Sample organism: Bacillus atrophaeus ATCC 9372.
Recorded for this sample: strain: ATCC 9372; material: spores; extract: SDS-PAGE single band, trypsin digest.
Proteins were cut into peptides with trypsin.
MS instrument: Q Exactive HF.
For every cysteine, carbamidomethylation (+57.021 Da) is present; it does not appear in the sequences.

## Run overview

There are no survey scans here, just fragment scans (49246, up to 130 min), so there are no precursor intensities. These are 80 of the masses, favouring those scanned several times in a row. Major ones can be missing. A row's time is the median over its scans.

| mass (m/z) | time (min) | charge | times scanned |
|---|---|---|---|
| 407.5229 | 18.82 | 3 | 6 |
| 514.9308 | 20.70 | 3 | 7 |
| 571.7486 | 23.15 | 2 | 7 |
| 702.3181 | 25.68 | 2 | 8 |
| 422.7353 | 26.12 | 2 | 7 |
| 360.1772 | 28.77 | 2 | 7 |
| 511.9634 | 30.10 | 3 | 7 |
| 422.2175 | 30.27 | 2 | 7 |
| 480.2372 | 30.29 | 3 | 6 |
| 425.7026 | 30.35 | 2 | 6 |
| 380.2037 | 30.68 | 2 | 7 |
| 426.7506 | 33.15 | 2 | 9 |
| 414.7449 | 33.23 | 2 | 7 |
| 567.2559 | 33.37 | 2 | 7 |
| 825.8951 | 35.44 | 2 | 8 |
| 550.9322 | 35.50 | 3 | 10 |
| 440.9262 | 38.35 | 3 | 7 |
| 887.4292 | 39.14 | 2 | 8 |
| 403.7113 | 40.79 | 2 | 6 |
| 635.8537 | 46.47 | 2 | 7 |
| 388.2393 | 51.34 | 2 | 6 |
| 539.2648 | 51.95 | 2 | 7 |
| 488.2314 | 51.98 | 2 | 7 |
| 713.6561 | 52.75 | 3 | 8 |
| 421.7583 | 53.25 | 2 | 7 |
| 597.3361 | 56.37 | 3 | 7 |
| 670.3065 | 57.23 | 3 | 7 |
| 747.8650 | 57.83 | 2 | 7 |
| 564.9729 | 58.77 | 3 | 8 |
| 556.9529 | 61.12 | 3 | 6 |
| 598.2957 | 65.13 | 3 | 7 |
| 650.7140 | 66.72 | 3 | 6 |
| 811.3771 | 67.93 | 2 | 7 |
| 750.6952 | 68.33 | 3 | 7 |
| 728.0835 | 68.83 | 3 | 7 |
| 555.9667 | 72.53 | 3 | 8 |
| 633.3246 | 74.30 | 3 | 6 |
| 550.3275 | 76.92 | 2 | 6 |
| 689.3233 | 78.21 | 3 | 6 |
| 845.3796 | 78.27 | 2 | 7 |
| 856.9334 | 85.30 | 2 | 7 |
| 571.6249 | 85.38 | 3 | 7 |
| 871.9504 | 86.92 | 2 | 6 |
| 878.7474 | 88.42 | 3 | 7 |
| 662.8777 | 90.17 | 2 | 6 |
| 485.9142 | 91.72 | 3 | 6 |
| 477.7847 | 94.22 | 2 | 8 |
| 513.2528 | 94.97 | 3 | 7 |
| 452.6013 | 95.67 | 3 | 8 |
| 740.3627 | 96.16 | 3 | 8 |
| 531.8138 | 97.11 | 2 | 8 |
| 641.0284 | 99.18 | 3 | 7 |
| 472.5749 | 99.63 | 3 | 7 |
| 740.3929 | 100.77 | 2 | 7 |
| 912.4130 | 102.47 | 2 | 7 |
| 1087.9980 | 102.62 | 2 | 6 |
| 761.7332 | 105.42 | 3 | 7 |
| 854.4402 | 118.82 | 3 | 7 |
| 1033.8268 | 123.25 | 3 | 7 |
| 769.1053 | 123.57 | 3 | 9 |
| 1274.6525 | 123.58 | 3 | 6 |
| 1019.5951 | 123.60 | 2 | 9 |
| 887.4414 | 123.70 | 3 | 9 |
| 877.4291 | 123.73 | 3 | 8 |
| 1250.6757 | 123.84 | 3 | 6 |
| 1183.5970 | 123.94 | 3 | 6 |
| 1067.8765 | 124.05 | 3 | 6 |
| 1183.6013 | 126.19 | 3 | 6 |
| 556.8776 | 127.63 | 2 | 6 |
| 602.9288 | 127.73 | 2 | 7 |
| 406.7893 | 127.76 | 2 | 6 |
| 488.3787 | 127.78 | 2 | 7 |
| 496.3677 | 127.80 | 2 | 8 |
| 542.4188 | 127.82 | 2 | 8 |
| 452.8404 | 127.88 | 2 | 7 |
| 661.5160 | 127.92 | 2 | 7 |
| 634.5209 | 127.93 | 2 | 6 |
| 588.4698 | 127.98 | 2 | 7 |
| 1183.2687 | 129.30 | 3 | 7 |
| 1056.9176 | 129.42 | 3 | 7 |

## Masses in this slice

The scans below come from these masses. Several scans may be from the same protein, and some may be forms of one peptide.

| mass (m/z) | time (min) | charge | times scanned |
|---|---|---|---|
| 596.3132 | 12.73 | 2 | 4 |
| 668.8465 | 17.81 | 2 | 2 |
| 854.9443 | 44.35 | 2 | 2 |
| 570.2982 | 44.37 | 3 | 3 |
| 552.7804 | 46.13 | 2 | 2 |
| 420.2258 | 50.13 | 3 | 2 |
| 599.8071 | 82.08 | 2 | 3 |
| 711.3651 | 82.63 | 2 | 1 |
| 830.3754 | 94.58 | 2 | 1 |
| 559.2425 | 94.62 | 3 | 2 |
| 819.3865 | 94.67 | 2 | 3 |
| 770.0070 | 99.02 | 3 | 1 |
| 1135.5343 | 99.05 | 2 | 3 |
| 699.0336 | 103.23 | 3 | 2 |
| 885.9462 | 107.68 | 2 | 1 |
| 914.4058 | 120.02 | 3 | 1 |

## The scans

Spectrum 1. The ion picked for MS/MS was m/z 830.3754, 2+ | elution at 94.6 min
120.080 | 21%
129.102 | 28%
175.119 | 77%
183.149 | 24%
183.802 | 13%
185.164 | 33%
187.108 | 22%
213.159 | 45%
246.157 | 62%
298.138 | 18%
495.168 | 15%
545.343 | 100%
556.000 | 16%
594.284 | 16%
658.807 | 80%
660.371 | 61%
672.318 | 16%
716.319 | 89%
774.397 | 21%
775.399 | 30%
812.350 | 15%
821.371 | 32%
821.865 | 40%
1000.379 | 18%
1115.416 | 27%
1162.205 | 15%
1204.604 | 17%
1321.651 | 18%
Peak assignments: -
ID: no peptide assigned

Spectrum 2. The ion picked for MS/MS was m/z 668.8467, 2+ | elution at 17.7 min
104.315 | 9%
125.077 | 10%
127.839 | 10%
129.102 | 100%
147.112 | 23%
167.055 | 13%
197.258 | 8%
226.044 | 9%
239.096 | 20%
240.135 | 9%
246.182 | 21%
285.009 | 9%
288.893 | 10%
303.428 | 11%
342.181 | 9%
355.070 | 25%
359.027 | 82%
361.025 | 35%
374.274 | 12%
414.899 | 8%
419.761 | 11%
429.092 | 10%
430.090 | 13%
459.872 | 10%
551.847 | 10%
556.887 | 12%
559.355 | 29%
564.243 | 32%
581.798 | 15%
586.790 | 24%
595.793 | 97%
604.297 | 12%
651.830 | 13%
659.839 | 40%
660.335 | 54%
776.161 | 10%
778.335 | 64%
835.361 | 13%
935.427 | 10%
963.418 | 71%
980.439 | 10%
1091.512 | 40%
Peak assignments: 147.112 [y1 +K], 246.182 [y2 +V], 374.274 [y3 +K], 559.355 [y5 +GQ], 564.243 [b4], 778.335 [b6 +VD], 835.361 [b7 +G], 963.418 [b8 +Q], 1091.512 [b9 +K], 595.793 [b10++ +V], 129.102 [y1-H2O], 586.790 [b10-H2O++], 935.427 [a8], 659.839 [prec-H2O++], 660.335 [prec-NH3++]
ID: RYEDVDGQKVK
Confidence: 0.99
Source protein: DNA-directed RNA polymerase subunit beta (rpoB, A0ABM5M3Q1)

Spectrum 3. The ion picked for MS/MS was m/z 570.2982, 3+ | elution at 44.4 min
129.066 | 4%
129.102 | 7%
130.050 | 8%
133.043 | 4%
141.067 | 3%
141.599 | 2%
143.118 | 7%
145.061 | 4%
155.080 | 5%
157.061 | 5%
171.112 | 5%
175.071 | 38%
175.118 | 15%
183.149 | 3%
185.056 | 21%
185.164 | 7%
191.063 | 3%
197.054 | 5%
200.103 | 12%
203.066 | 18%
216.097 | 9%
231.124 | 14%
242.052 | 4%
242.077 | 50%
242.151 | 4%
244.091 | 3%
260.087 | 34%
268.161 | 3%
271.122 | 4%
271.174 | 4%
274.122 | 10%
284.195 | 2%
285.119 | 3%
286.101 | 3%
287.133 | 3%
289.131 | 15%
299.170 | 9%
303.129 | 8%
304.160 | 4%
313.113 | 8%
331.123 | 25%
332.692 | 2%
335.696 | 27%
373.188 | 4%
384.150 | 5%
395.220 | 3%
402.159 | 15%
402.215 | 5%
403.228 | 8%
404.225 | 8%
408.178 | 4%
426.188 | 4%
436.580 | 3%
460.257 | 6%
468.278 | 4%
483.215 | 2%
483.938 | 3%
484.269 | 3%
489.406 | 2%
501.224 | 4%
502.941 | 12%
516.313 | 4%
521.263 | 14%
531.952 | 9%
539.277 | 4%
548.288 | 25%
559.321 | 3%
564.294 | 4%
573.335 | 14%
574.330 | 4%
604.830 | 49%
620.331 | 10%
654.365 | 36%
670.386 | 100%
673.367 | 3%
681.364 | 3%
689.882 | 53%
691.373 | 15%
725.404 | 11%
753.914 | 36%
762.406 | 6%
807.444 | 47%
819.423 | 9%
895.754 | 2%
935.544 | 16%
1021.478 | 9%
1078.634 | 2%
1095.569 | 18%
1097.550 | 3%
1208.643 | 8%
Peak assignments: 175.118 [y1 +R], 304.160 [y2 +E], 403.228 [y3 +V], 516.313 [y4 +I], 573.335 [y5 +G], 670.386 [y6 +P], 335.696 [y6++], 807.444 [y7 +H], 404.225 [y7++], 935.544 [y8 +K], 468.278 [y8++], 1095.569 [y9 +C], 548.288 [y9++], 1208.643 [y10 +I], 604.830 [y10++], 654.365 [y11++ +V], 689.882 [y12++ +A], 725.404 [y13++ +A], 483.938 [y13+++], 753.914 [y14++ +G], 502.941 [y14+++], 531.952 [y15+++ +S], 203.066 [b2 +DS], 260.087 [b3 +G], 331.123 [b4 +A], 402.159 [b5 +A], 501.224 [b6 +V], 287.133 [y2-NH3], 395.220 [y7-H2O++], 539.277 [y9-H2O++], 681.364 [y12-NH3++], 185.056 [b2-H2O], 242.077 [b3-H2O], 313.113 [b4-H2O], 384.150 [b5-H2O], 483.215 [b6-H2O], 1021.478 [b10-H2O], 175.071 [a2], 303.129 [a4], 564.294 [prec-H2O+++], 129.066 [internal-GA], 143.118 [internal-AV-CO], 145.061 [internal-SG], 155.080 [internal-PG], 171.112 [internal-AV], 200.103 [internal-GAA], 216.097 [internal-SGA], 242.151 [internal-AAV], 274.122 [internal-IC], 284.195 [internal-AVI], 289.131 [internal-CK], 299.170 [internal-GAAV], 373.188 [internal-VIC], 402.215 [internal-ICK], 426.188 [internal-CKH], 133.043 [imm C(cam)], 484.269 [y13+++ 13C]
ID: DSGAAVICKHPGIVER
Confidence: 0.99
Source protein: DNA-directed RNA polymerase subunit beta (rpoB, A0ABM5M3Q1)

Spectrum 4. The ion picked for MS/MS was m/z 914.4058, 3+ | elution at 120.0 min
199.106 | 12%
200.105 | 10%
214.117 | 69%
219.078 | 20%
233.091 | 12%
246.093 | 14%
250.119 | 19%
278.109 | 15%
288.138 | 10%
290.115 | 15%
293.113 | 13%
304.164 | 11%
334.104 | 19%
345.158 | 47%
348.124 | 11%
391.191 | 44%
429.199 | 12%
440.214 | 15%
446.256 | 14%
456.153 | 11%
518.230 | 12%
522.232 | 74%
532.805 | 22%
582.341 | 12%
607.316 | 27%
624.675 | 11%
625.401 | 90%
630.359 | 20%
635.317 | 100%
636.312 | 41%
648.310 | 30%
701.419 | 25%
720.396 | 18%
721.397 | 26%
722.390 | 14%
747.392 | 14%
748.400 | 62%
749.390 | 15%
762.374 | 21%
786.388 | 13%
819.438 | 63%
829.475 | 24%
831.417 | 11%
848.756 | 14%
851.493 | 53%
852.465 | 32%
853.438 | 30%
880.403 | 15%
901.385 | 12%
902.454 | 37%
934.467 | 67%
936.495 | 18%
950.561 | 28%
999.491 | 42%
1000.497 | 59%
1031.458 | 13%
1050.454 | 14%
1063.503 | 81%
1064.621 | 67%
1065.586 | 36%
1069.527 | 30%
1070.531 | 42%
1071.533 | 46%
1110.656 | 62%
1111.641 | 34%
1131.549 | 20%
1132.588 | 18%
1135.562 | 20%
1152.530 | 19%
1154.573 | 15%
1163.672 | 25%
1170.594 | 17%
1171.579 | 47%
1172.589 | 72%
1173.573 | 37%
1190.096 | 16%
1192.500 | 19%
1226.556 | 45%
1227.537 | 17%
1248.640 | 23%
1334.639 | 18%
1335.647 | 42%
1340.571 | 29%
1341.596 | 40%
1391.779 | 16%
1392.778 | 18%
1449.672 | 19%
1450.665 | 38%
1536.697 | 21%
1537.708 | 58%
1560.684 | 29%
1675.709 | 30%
Peak assignments: 304.164 [y2 +ER], 391.191 [y3 +S], 522.232 [y4 +M], 635.317 [y5 +I], 748.400 [y6 +I], 819.438 [y7 +A], 934.467 [y8 +D], 1063.503 [y9 +E], 1226.556 [y10 +Y], 1560.684 [y13 +GYN], 1675.709 [y14 +D], 214.117 [b2 +NV], 345.158 [b3 +M], 648.310 [b6 +VGF], 880.403 [b8 +MT], 288.138 [internal-MVG], 429.199 [internal-EDAI]
ID: NVMVGFMTWDGYNYEDAIIMSER
Confidence: 0.99
Source protein: DNA-directed RNA polymerase subunit beta (rpoB, A0ABM5M3Q1)

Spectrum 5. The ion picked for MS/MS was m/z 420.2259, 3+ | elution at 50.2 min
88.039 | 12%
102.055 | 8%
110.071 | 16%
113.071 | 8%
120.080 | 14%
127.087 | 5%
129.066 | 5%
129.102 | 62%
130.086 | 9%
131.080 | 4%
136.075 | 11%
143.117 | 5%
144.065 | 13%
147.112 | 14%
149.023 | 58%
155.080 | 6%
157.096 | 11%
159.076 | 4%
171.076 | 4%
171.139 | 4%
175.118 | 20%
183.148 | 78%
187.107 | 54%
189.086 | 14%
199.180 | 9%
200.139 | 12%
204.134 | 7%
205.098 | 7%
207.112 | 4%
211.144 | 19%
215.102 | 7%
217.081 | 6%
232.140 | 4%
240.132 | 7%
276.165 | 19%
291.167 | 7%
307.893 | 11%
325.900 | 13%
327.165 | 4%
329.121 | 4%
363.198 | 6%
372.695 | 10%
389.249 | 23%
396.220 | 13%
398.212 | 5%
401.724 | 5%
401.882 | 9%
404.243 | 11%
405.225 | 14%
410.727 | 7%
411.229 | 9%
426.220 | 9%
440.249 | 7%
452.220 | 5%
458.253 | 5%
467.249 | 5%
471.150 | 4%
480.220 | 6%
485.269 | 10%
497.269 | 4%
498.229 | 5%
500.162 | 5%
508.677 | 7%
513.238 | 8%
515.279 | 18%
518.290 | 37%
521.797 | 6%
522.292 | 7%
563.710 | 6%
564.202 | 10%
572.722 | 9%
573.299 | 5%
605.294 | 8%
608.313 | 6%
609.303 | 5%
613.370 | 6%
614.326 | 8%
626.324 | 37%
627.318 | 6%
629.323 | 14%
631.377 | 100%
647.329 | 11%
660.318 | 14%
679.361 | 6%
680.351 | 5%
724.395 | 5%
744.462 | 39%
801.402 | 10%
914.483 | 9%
Peak assignments: 175.118 [y1 +R], 276.165 [y2 +T], 389.249 [y3 +I], 518.290 [y4 +E], 647.329 [y5 +E], 372.695 [y6++ +P], 801.402 [y7 +G], 914.483 [y8 +L], 521.797 [y9++ +K], 217.081 [b2 +DT], 458.253 [b4 +KL], 515.279 [b5 +G], 629.323 [y5-H2O], 327.165 [b3-H2O], 440.249 [b4-H2O], 497.269 [b5-H2O], 88.039 [a1], 189.086 [a2], 102.055 [imm E]
ID: DTKLGPEEITR
Confidence: 0.99
Source protein: DNA-directed RNA polymerase subunit beta (rpoB, A0ABM5M3Q1)

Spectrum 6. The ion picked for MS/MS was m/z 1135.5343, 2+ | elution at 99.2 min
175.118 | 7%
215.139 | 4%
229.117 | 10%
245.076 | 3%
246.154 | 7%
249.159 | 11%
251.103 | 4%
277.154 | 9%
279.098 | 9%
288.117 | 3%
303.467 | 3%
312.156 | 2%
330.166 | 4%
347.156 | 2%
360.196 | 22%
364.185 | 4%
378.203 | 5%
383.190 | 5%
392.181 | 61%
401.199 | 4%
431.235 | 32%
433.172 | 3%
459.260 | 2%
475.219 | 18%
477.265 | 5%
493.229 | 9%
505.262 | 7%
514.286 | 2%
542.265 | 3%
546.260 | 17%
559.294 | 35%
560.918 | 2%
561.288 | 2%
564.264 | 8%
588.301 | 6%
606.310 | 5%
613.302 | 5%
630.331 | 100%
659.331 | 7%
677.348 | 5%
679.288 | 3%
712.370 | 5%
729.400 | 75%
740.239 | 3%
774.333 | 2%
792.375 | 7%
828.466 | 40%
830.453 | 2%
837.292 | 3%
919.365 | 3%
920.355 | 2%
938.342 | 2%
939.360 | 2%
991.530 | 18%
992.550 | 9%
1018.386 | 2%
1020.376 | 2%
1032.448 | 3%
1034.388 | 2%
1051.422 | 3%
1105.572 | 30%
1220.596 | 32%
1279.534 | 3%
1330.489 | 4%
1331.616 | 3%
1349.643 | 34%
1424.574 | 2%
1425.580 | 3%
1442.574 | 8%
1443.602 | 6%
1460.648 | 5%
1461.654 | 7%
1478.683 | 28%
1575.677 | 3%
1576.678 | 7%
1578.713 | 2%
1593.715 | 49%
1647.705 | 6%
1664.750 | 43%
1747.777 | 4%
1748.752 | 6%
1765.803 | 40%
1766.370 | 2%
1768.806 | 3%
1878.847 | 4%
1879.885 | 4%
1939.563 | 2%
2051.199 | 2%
Peak assignments: 175.118 [y1 +R], 246.154 [y2 +A], 360.196 [y3 +N], 431.235 [y4 +A], 559.294 [y5 +Q], 630.331 [y6 +A], 729.400 [y7 +V], 828.466 [y8 +V], 991.530 [y9 +Y], 1105.572 [y10 +N], 1220.596 [y11 +D], 1349.643 [y12 +E], 1478.683 [y13 +E], 1593.715 [y14 +D], 1664.750 [y15 +A], 1765.803 [y16 +T], 229.117 [b2 +ID], 392.181 [b3 +Y], 505.262 [b4 +L], 606.310 [b5 +T], 677.348 [b6 +A], 792.375 [b7 +D], 1279.534 [b11], 542.265 [y5-NH3], 613.302 [y6-NH3], 712.370 [y7-NH3], 1331.616 [y12-H2O], 1461.654 [y13-NH3], 1576.678 [y14-NH3], 1647.705 [y15-NH3], 1747.777 [y16-H2O], 1748.752 [y16-NH3], 588.301 [b5-H2O], 659.331 [b6-H2O], 1032.448 [b9-H2O], 1424.574 [b12-H2O], 1425.580 [b12-NH3], 364.185 [a3], 215.139 [internal-LT], 245.076 [internal-DE], 249.159 [internal-YL-CO], 251.103 [internal-DY-CO], 277.154 [internal-YL], 279.098 [internal-DY], 288.117 [internal-TAD], 378.203 [internal-YLT], 493.229 [internal-DYLT]
ID: IDYLTADEEDNYVVAQANAR
Confidence: 0.99
Source protein: DNA-directed RNA polymerase subunit beta (rpoB, A0ABM5M3Q1)

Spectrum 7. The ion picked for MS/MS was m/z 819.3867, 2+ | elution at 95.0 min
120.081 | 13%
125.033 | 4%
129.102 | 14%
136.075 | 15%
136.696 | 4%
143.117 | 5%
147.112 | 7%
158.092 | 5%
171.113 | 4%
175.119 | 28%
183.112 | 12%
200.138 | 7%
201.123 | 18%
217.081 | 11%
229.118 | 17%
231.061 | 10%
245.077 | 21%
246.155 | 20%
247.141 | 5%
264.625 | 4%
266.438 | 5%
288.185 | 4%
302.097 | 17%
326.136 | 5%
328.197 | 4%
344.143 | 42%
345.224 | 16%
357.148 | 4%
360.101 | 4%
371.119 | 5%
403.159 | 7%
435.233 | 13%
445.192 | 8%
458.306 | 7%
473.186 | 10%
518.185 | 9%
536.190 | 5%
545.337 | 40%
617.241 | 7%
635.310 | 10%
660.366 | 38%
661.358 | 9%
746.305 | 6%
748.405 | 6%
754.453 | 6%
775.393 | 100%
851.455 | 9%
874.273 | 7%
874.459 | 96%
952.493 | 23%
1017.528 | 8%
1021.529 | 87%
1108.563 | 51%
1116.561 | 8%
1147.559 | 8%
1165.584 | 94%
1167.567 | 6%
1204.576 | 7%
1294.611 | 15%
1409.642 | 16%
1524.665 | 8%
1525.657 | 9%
Peak assignments: 175.119 [y1 +R], 246.155 [y2 +A], 345.224 [y3 +V], 458.306 [y4 +I], 545.337 [y5 +S], 660.366 [y6 +D], 775.393 [y7 +D], 874.459 [y8 +V], 1021.529 [y9 +F], 1108.563 [y10 +S], 1165.584 [y11 +G], 1294.611 [y12 +E], 1409.642 [y13 +D], 1524.665 [y14 +D], 229.118 [b2 +LD], 344.143 [b3 +D], 473.186 [b4 +E], 617.241 [b6 +GS], 158.092 [y1-NH3], 328.197 [y3-NH3], 1147.559 [y11-H2O], 326.136 [b3-H2O], 746.305 [b7-H2O], 201.123 [a2], 445.192 [a4], 143.117 [internal-VA-CO], 171.113 [internal-VA], 217.081 [internal-DE-CO], 231.061 [internal-DD], 245.077 [internal-DE], 302.097 [internal-DEG], 360.101 [internal-DDE], 120.081 [imm F], 1525.657 [y14 13C]
ID: LDDEGSFVDDSIVAR
Confidence: 0.99
Source protein: DNA-directed RNA polymerase subunit beta (rpoB, A0ABM5M3Q1)

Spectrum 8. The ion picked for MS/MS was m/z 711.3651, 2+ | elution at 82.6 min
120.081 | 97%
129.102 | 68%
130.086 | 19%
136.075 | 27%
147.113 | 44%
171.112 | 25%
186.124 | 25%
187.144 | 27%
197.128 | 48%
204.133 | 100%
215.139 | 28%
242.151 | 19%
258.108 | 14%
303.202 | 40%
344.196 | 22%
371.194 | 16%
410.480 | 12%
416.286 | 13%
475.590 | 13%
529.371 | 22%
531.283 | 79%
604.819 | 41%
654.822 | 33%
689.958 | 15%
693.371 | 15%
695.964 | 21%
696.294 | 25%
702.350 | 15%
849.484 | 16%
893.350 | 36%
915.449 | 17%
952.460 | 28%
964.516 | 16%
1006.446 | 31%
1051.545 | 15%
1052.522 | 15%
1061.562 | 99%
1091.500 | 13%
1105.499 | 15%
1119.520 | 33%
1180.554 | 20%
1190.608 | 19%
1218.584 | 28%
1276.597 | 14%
Peak assignments: 147.113 [y1 +K], 204.133 [y2 +G], 303.202 [y3 +V], 416.286 [y4 +L], 529.371 [y5 +L], 952.460 [y9], 1051.545 [y10 +V], 654.822 [y13++ +GAE], 171.112 [b2 +IG], 242.151 [b3 +A], 371.194 [b4 +E], 893.350 [b9], 1006.446 [b10 +L], 1119.520 [b11 +L], 1218.584 [b12 +V], 129.102 [y1-H2O], 130.086 [y1-NH3], 186.124 [y2-H2O], 702.350 [prec-H2O++], 258.108 [internal-GAE]
ID: IGAEVNDGDLLVGK, carrying a sodium ion in place of a proton (+21.982 Da) at an undetermined site
Confidence: 0.90
Source protein: DNA-directed RNA polymerase subunit beta (rpoB, A0ABM5M3Q1)

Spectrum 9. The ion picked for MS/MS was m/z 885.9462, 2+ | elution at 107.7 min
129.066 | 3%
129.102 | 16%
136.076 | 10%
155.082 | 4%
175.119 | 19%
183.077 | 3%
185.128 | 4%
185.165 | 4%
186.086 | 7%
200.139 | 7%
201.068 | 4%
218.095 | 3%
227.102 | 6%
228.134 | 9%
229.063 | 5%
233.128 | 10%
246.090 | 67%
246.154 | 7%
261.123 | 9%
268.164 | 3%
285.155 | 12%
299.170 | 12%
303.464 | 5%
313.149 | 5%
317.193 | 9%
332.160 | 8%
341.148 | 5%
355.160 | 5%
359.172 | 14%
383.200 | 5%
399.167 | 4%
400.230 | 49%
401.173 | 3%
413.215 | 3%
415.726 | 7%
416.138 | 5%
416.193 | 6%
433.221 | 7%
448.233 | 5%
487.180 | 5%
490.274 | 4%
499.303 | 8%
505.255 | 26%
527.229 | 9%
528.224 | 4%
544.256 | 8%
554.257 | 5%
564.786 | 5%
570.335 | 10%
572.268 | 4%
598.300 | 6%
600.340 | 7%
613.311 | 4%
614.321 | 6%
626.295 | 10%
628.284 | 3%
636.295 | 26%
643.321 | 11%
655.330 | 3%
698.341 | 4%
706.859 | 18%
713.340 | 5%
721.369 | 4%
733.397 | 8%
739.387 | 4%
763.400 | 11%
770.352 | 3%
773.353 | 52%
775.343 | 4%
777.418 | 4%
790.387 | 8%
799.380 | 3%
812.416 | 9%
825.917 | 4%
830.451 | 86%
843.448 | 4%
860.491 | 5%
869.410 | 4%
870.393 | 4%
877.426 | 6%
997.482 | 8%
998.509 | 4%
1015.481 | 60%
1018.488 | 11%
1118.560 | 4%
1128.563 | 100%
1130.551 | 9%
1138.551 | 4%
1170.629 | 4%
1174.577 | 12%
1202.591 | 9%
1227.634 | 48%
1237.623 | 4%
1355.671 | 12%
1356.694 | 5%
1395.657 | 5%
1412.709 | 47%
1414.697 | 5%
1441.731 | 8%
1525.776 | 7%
Peak assignments: 175.119 [y1 +R], 246.154 [y2 +A], 317.193 [y3 +A], 448.233 [y4 +M], 505.255 [y5 +G], 636.295 [y6 +M], 773.353 [y7 +H], 1015.481 [y9 +EL], 1128.563 [y10 +L], 564.786 [y10++], 1227.634 [y11 +V], 614.321 [y11++], 1412.709 [y13 +GQ], 706.859 [y13++], 763.400 [y14++ +I], 246.090 [b2 +MN], 359.172 [b3 +I], 416.193 [b4 +G], 544.256 [b5 +Q], 643.321 [b6 +V], 869.410 [y8-NH3], 698.341 [y13-NH3++], 229.063 [b2-NH3], 399.167 [b4-NH3], 527.229 [b5-NH3], 626.295 [b6-NH3], 739.387 [b7-NH3], 1118.560 [b10-NH3], 218.095 [a2], 877.426 [prec-NH3++], 186.086 [internal-GQ], 200.139 [internal-NI-CO], 228.134 [internal-NI], 285.155 [internal-NIG], 299.170 [internal-IGQ], 413.215 [internal-NIGQ]
ID: MNIGQVLELHMGMAAR
Confidence: 0.99
Source protein: DNA-directed RNA polymerase subunit beta (rpoB, A0ABM5M3Q1)

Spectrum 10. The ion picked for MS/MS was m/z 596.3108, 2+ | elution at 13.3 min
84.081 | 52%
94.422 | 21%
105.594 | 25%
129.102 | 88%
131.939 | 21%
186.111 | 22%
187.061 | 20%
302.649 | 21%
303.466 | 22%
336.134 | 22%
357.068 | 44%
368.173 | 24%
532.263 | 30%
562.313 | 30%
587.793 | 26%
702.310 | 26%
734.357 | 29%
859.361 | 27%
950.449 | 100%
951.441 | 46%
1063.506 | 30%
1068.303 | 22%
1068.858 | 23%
Peak assignments: 562.313 [y5], 734.357 [y7 +GD], 950.449 [y9 +SE], 1063.506 [y10 +I], 532.263 [y10++], 587.793 [prec-NH3++], 84.081 [imm K-NH3]
ID: KISEGDKMAGR
Confidence: 0.90
Source protein: DNA-directed RNA polymerase subunit beta (rpoB, A0ABM5M3Q1)

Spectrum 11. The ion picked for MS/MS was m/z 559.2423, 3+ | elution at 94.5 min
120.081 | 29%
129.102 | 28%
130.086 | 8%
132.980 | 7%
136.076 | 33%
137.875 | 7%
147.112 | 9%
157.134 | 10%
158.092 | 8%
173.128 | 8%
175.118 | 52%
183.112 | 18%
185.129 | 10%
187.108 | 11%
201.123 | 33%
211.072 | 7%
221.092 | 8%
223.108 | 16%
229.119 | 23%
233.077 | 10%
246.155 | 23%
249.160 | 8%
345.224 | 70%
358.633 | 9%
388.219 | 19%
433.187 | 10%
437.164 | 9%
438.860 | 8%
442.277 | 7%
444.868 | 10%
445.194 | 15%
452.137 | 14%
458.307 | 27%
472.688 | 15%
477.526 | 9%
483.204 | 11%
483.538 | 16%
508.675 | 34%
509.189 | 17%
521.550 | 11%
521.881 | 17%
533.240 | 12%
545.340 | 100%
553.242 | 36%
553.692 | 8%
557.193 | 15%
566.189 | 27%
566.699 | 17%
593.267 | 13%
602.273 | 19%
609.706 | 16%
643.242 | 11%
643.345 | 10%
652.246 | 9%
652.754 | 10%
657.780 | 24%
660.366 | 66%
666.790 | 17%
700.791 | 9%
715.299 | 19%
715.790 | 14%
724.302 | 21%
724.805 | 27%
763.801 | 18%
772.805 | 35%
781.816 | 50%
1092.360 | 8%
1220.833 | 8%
Against scan 7, the neutral mass is about 37.95 Da heavier. The peaks in common include that scan's b2, y1, y2, y3, y4, y5 and y6.
Peak assignments: 175.118 [y1 +R], 246.155 [y2 +A], 345.224 [y3 +V], 458.307 [y4 +I], 545.340 [y5 +S], 660.366 [y6 +D], 602.273 [y11++], 666.790 [y12++ +E], 724.302 [y13++ +D], 483.204 [y13+++], 781.816 [y14++ +D], 521.550 [y14+++], 229.119 [b2 +LD], 158.092 [y1-NH3], 643.345 [y6-NH3], 593.267 [y11-H2O++], 657.780 [y12-H2O++], 715.299 [y13-H2O++], 715.790 [y13-NH3++], 772.805 [y14-H2O++], 201.123 [a2], 553.242 [prec-H2O+++], 120.081 [imm F], 483.538 [y13+++ 13C], 521.881 [y14+++ 13C], 724.805 [y13++ 13C]
ID: LDDEGSFVDDSIVAR, carrying a calcium ion in place of two protons (+37.947 Da) at an undetermined site
Confidence: 0.90
Source protein: DNA-directed RNA polymerase subunit beta (rpoB, A0ABM5M3Q1)

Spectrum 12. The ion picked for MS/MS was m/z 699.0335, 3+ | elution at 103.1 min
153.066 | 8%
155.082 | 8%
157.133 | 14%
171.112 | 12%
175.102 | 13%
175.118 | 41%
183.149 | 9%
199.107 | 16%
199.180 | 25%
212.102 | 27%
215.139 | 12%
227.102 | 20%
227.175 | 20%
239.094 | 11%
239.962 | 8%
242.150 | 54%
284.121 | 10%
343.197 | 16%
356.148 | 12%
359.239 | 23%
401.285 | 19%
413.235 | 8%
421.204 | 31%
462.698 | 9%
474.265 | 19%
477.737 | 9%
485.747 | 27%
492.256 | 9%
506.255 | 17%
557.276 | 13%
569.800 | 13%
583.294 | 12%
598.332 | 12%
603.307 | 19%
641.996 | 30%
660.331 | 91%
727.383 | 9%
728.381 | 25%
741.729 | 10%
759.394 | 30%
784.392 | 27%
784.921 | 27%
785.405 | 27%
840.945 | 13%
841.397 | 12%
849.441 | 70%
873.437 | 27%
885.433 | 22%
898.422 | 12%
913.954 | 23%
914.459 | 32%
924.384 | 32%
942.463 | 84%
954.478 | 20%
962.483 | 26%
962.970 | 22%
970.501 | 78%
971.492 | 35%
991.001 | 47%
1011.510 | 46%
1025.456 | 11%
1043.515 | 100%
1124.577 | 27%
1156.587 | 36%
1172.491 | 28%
Peak assignments: 175.118 [y1 +R], 359.239 [y3 +AL], 474.265 [y4 +D], 603.307 [y5 +E], 660.331 [y6 +G], 759.394 [y7 +V], 873.437 [y8 +N], 970.501 [y9 +P], 485.747 [y9++], 728.381 [y13++], 784.921 [y14++ +I], 849.441 [y15++ +E], 913.954 [y16++ +E], 962.483 [y17++ +P], 641.996 [y17+++], 991.001 [y18++ +G], 171.112 [b2 +LG], 1011.510 [b9], 506.255 [b9++], 1124.577 [b10 +I], 155.082 [internal-GP], 199.107 [internal-PE-CO], 212.102 [internal-PN], 215.139 [internal-IT], 227.102 [internal-PE], 284.121 [internal-GPE], 914.459 [y16++ 13C]
ID: LGPEEITRDIPNVGEDALR isolated at M+1
Confidence: 0.99
Source protein: DNA-directed RNA polymerase subunit beta (rpoB, A0ABM5M3Q1)

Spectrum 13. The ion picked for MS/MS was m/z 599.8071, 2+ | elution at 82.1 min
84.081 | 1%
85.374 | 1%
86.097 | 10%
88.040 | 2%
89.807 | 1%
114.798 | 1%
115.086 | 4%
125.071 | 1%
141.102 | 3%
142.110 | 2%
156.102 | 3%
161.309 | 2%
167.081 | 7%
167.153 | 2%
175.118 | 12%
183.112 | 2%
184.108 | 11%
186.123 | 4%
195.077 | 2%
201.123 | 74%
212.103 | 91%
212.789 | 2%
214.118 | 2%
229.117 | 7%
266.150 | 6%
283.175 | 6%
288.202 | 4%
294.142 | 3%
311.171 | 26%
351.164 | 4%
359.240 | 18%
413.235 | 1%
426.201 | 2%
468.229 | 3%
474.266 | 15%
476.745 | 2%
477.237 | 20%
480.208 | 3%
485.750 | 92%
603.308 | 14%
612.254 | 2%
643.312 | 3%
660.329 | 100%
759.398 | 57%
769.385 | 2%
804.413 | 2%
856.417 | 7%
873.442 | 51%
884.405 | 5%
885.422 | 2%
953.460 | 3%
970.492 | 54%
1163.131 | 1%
Peak assignments: 175.118 [y1 +R], 288.202 [y2 +L], 359.240 [y3 +A], 474.266 [y4 +D], 603.308 [y5 +E], 660.329 [y6 +G], 759.398 [y7 +V], 873.442 [y8 +N], 970.492 [y9 +P], 485.750 [y9++], 229.117 [b2 +DI], 856.417 [y8-NH3], 953.460 [y9-NH3], 476.745 [y9-H2O++], 477.237 [y9-NH3++], 88.040 [a1], 201.123 [a2], 184.108 [internal-PN-CO], 186.123 [internal-NV-CO], 212.103 [internal-PN], 214.118 [internal-NV], 311.171 [internal-PNV], 86.097 [imm L/I]
ID: DIPNVGEDALR
Confidence: 0.99
Source protein: DNA-directed RNA polymerase subunit beta (rpoB, A0ABM5M3Q1)

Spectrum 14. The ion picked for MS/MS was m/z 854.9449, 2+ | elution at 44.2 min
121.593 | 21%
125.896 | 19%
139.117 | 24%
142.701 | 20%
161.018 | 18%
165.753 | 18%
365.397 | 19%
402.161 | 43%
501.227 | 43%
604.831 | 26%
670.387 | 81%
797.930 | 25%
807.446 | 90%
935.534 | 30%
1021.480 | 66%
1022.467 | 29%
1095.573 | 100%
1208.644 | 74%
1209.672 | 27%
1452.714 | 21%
The same neutral mass as scan 3, at another charge and at about the same time. Recurring here: scan 3's b5, b6, y6, y7, y8, y9, y10 and y10++.
Peak assignments: 670.387 [y6], 807.446 [y7 +H], 935.534 [y8 +K], 1095.573 [y9 +C], 1208.644 [y10 +I], 604.831 [y10++], 402.161 [b5], 501.227 [b6 +V], 1021.480 [b10-H2O], 1022.467 [b10-NH3]
ID: DSGAAVICKHPGIVER
Confidence: 0.90
Source protein: DNA-directed RNA polymerase subunit beta (rpoB, A0ABM5M3Q1)

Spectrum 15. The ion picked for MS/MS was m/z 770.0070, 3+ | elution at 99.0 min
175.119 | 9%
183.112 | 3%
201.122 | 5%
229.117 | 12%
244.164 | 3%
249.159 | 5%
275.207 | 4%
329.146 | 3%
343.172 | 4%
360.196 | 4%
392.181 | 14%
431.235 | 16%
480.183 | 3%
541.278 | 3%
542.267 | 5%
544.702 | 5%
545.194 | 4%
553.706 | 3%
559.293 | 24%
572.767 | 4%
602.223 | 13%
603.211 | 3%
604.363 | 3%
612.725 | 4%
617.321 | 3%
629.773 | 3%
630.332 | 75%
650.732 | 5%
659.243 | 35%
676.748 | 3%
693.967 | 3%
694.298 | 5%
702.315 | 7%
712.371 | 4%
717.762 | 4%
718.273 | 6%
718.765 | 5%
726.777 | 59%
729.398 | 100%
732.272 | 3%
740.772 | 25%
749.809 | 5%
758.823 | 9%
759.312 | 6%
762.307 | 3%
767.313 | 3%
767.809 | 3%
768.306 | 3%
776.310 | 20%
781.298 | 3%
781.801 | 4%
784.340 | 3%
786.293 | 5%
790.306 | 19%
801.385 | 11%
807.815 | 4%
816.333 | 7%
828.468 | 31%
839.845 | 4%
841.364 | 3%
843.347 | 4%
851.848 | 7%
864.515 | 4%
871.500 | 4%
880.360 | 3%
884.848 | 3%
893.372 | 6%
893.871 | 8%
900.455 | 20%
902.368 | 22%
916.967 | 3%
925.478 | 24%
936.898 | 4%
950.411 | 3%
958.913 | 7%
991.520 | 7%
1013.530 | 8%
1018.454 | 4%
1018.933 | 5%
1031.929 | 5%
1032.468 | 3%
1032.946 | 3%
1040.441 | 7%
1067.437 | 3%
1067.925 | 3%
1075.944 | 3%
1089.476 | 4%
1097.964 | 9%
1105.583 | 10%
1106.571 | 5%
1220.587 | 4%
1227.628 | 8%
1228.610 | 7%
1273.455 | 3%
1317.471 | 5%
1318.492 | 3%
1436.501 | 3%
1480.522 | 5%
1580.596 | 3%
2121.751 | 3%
Against scan 6, this peptide measures about 37.95 Da heavier. Shared peaks include that scan's y4, y5, y6, y7, y8, y9, y10 and y11. Moved by the same mass: scan 6's b11 to 1317.471.
Peak assignments: 175.119 [y1 +R], 360.196 [y3 +NA], 431.235 [y4 +A], 559.293 [y5 +Q], 630.332 [y6 +A], 729.398 [y7 +V], 828.468 [y8 +V], 991.520 [y9 +Y], 1105.583 [y10 +N], 1220.587 [y11 +D], 694.298 [y12++ +E(ca)], 758.823 [y13++ +E], 816.333 [y14++ +D], 851.848 [y15++ +A], 902.368 [y16++ +T], 958.913 [y17++ +L], 1040.441 [y18++ +Y], 693.967 [y18+++], 1097.964 [y19++ +D], 229.117 [b2 +ID], 392.181 [b3 +Y], 1317.471 [b11], 1480.522 [b12 +Y], 343.172 [y3-NH3], 542.267 [y5-NH3], 712.371 [y7-NH3], 749.809 [y13-H2O++], 807.815 [y14-NH3++], 843.347 [y15-NH3++], 893.372 [y16-H2O++], 893.871 [y16-NH3++], 950.411 [y17-NH3++], 1031.929 [y18-NH3++], 201.122 [a2]
ID: IDYLTADEEDNYVVAQANAR and a calcium ion in place of two protons (+37.947 Da), position not fixed by the fragments
Confidence: 0.90
Source protein: DNA-directed RNA polymerase subunit beta (rpoB, A0ABM5M3Q1)

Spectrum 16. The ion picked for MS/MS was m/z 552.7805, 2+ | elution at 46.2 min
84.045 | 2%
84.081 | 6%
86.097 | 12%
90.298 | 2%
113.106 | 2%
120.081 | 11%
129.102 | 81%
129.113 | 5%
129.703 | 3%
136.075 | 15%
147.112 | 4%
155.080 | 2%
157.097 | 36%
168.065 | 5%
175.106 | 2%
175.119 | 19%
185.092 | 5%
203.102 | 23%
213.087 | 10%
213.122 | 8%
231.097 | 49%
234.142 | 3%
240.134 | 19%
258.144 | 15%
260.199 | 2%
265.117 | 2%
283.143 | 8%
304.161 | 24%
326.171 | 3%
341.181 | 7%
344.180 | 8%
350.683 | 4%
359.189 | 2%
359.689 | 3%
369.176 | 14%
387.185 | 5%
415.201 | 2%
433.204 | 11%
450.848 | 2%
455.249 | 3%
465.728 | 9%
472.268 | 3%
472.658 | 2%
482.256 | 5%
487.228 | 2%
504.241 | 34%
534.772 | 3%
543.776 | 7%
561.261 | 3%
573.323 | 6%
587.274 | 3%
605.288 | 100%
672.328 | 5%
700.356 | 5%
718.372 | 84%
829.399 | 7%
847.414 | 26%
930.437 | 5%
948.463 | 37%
Peak assignments: 175.119 [y1 +R], 304.161 [y2 +E], 433.204 [y3 +E], 504.241 [y4 +A], 605.288 [y5 +T], 718.372 [y6 +L], 359.689 [y6++], 847.414 [y7 +E], 948.463 [y8 +T], 157.097 [b2 +GV], 258.144 [b3 +T], 387.185 [b4 +E], 930.437 [b9], 587.274 [y5-H2O], 700.356 [y6-H2O], 350.683 [y6-H2O++], 829.399 [y7-H2O], 465.728 [y8-H2O++], 240.134 [b3-H2O], 369.176 [b4-H2O], 482.256 [b5-H2O], 129.102 [a2], 359.189 [a4], 543.776 [prec-H2O++], 203.102 [internal-TE-CO], 213.087 [internal-TE-H2O], 231.097 [internal-TE], 326.171 [internal-TEL-H2O], 344.180 [internal-TEL], 84.045 [imm E-H2O], 86.097 [imm L/I], 129.113 [imm R]
ID: GVTELTAEER
Confidence: 0.99
Source protein: DNA-directed RNA polymerase subunit beta (rpoB, A0ABM5M3Q1)

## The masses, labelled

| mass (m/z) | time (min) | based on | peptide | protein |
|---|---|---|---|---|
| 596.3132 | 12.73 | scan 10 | KISEGDKMAGR | rpoB |
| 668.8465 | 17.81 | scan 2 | RYEDVDGQKVK | rpoB |
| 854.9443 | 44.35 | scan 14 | DSGAAVICKHPGIVER | rpoB |
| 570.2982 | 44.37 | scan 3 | DSGAAVICKHPGIVER | rpoB |
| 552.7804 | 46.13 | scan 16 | GVTELTAEER | rpoB |
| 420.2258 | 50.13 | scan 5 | DTKLGPEEITR | rpoB |
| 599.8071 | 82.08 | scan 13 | DIPNVGEDALR | rpoB |
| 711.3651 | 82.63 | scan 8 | IGAEVNDGDLLVGK with a sodium ion in place of a proton (+21.982 Da); the site is not settled | rpoB |
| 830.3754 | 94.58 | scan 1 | unlabelled | - |
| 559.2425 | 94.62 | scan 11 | LDDEGSFVDDSIVAR plus a calcium ion in place of two protons (+37.947 Da), site not determined | rpoB |
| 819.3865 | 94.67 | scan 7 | LDDEGSFVDDSIVAR | rpoB |
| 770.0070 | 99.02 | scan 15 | IDYLTADEEDNYVVAQANAR with a calcium ion in place of two protons (+37.947 Da); the site is not settled | rpoB |
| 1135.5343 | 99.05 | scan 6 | IDYLTADEEDNYVVAQANAR | rpoB |
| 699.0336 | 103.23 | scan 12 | LGPEEITRDIPNVGEDALR isolated at M+1 | rpoB |
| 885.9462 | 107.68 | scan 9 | MNIGQVLELHMGMAAR | rpoB |
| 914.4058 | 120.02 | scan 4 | NVMVGFMTWDGYNYEDAIIMSER | rpoB |

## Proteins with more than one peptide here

- Scans 2, 3, 4, 5, 6, 7, 8, 9, 10, 11, 12, 13, 14, 15 and 16: 12 peptides of DNA-directed RNA polymerase subunit beta (rpoB, A0ABM5M3Q1). These scans cover residues 561-595, 669-684, 694-704, 758-780, 801-822, 832-845, 850-859, 918-928 and 966-981 of its 1194 residues.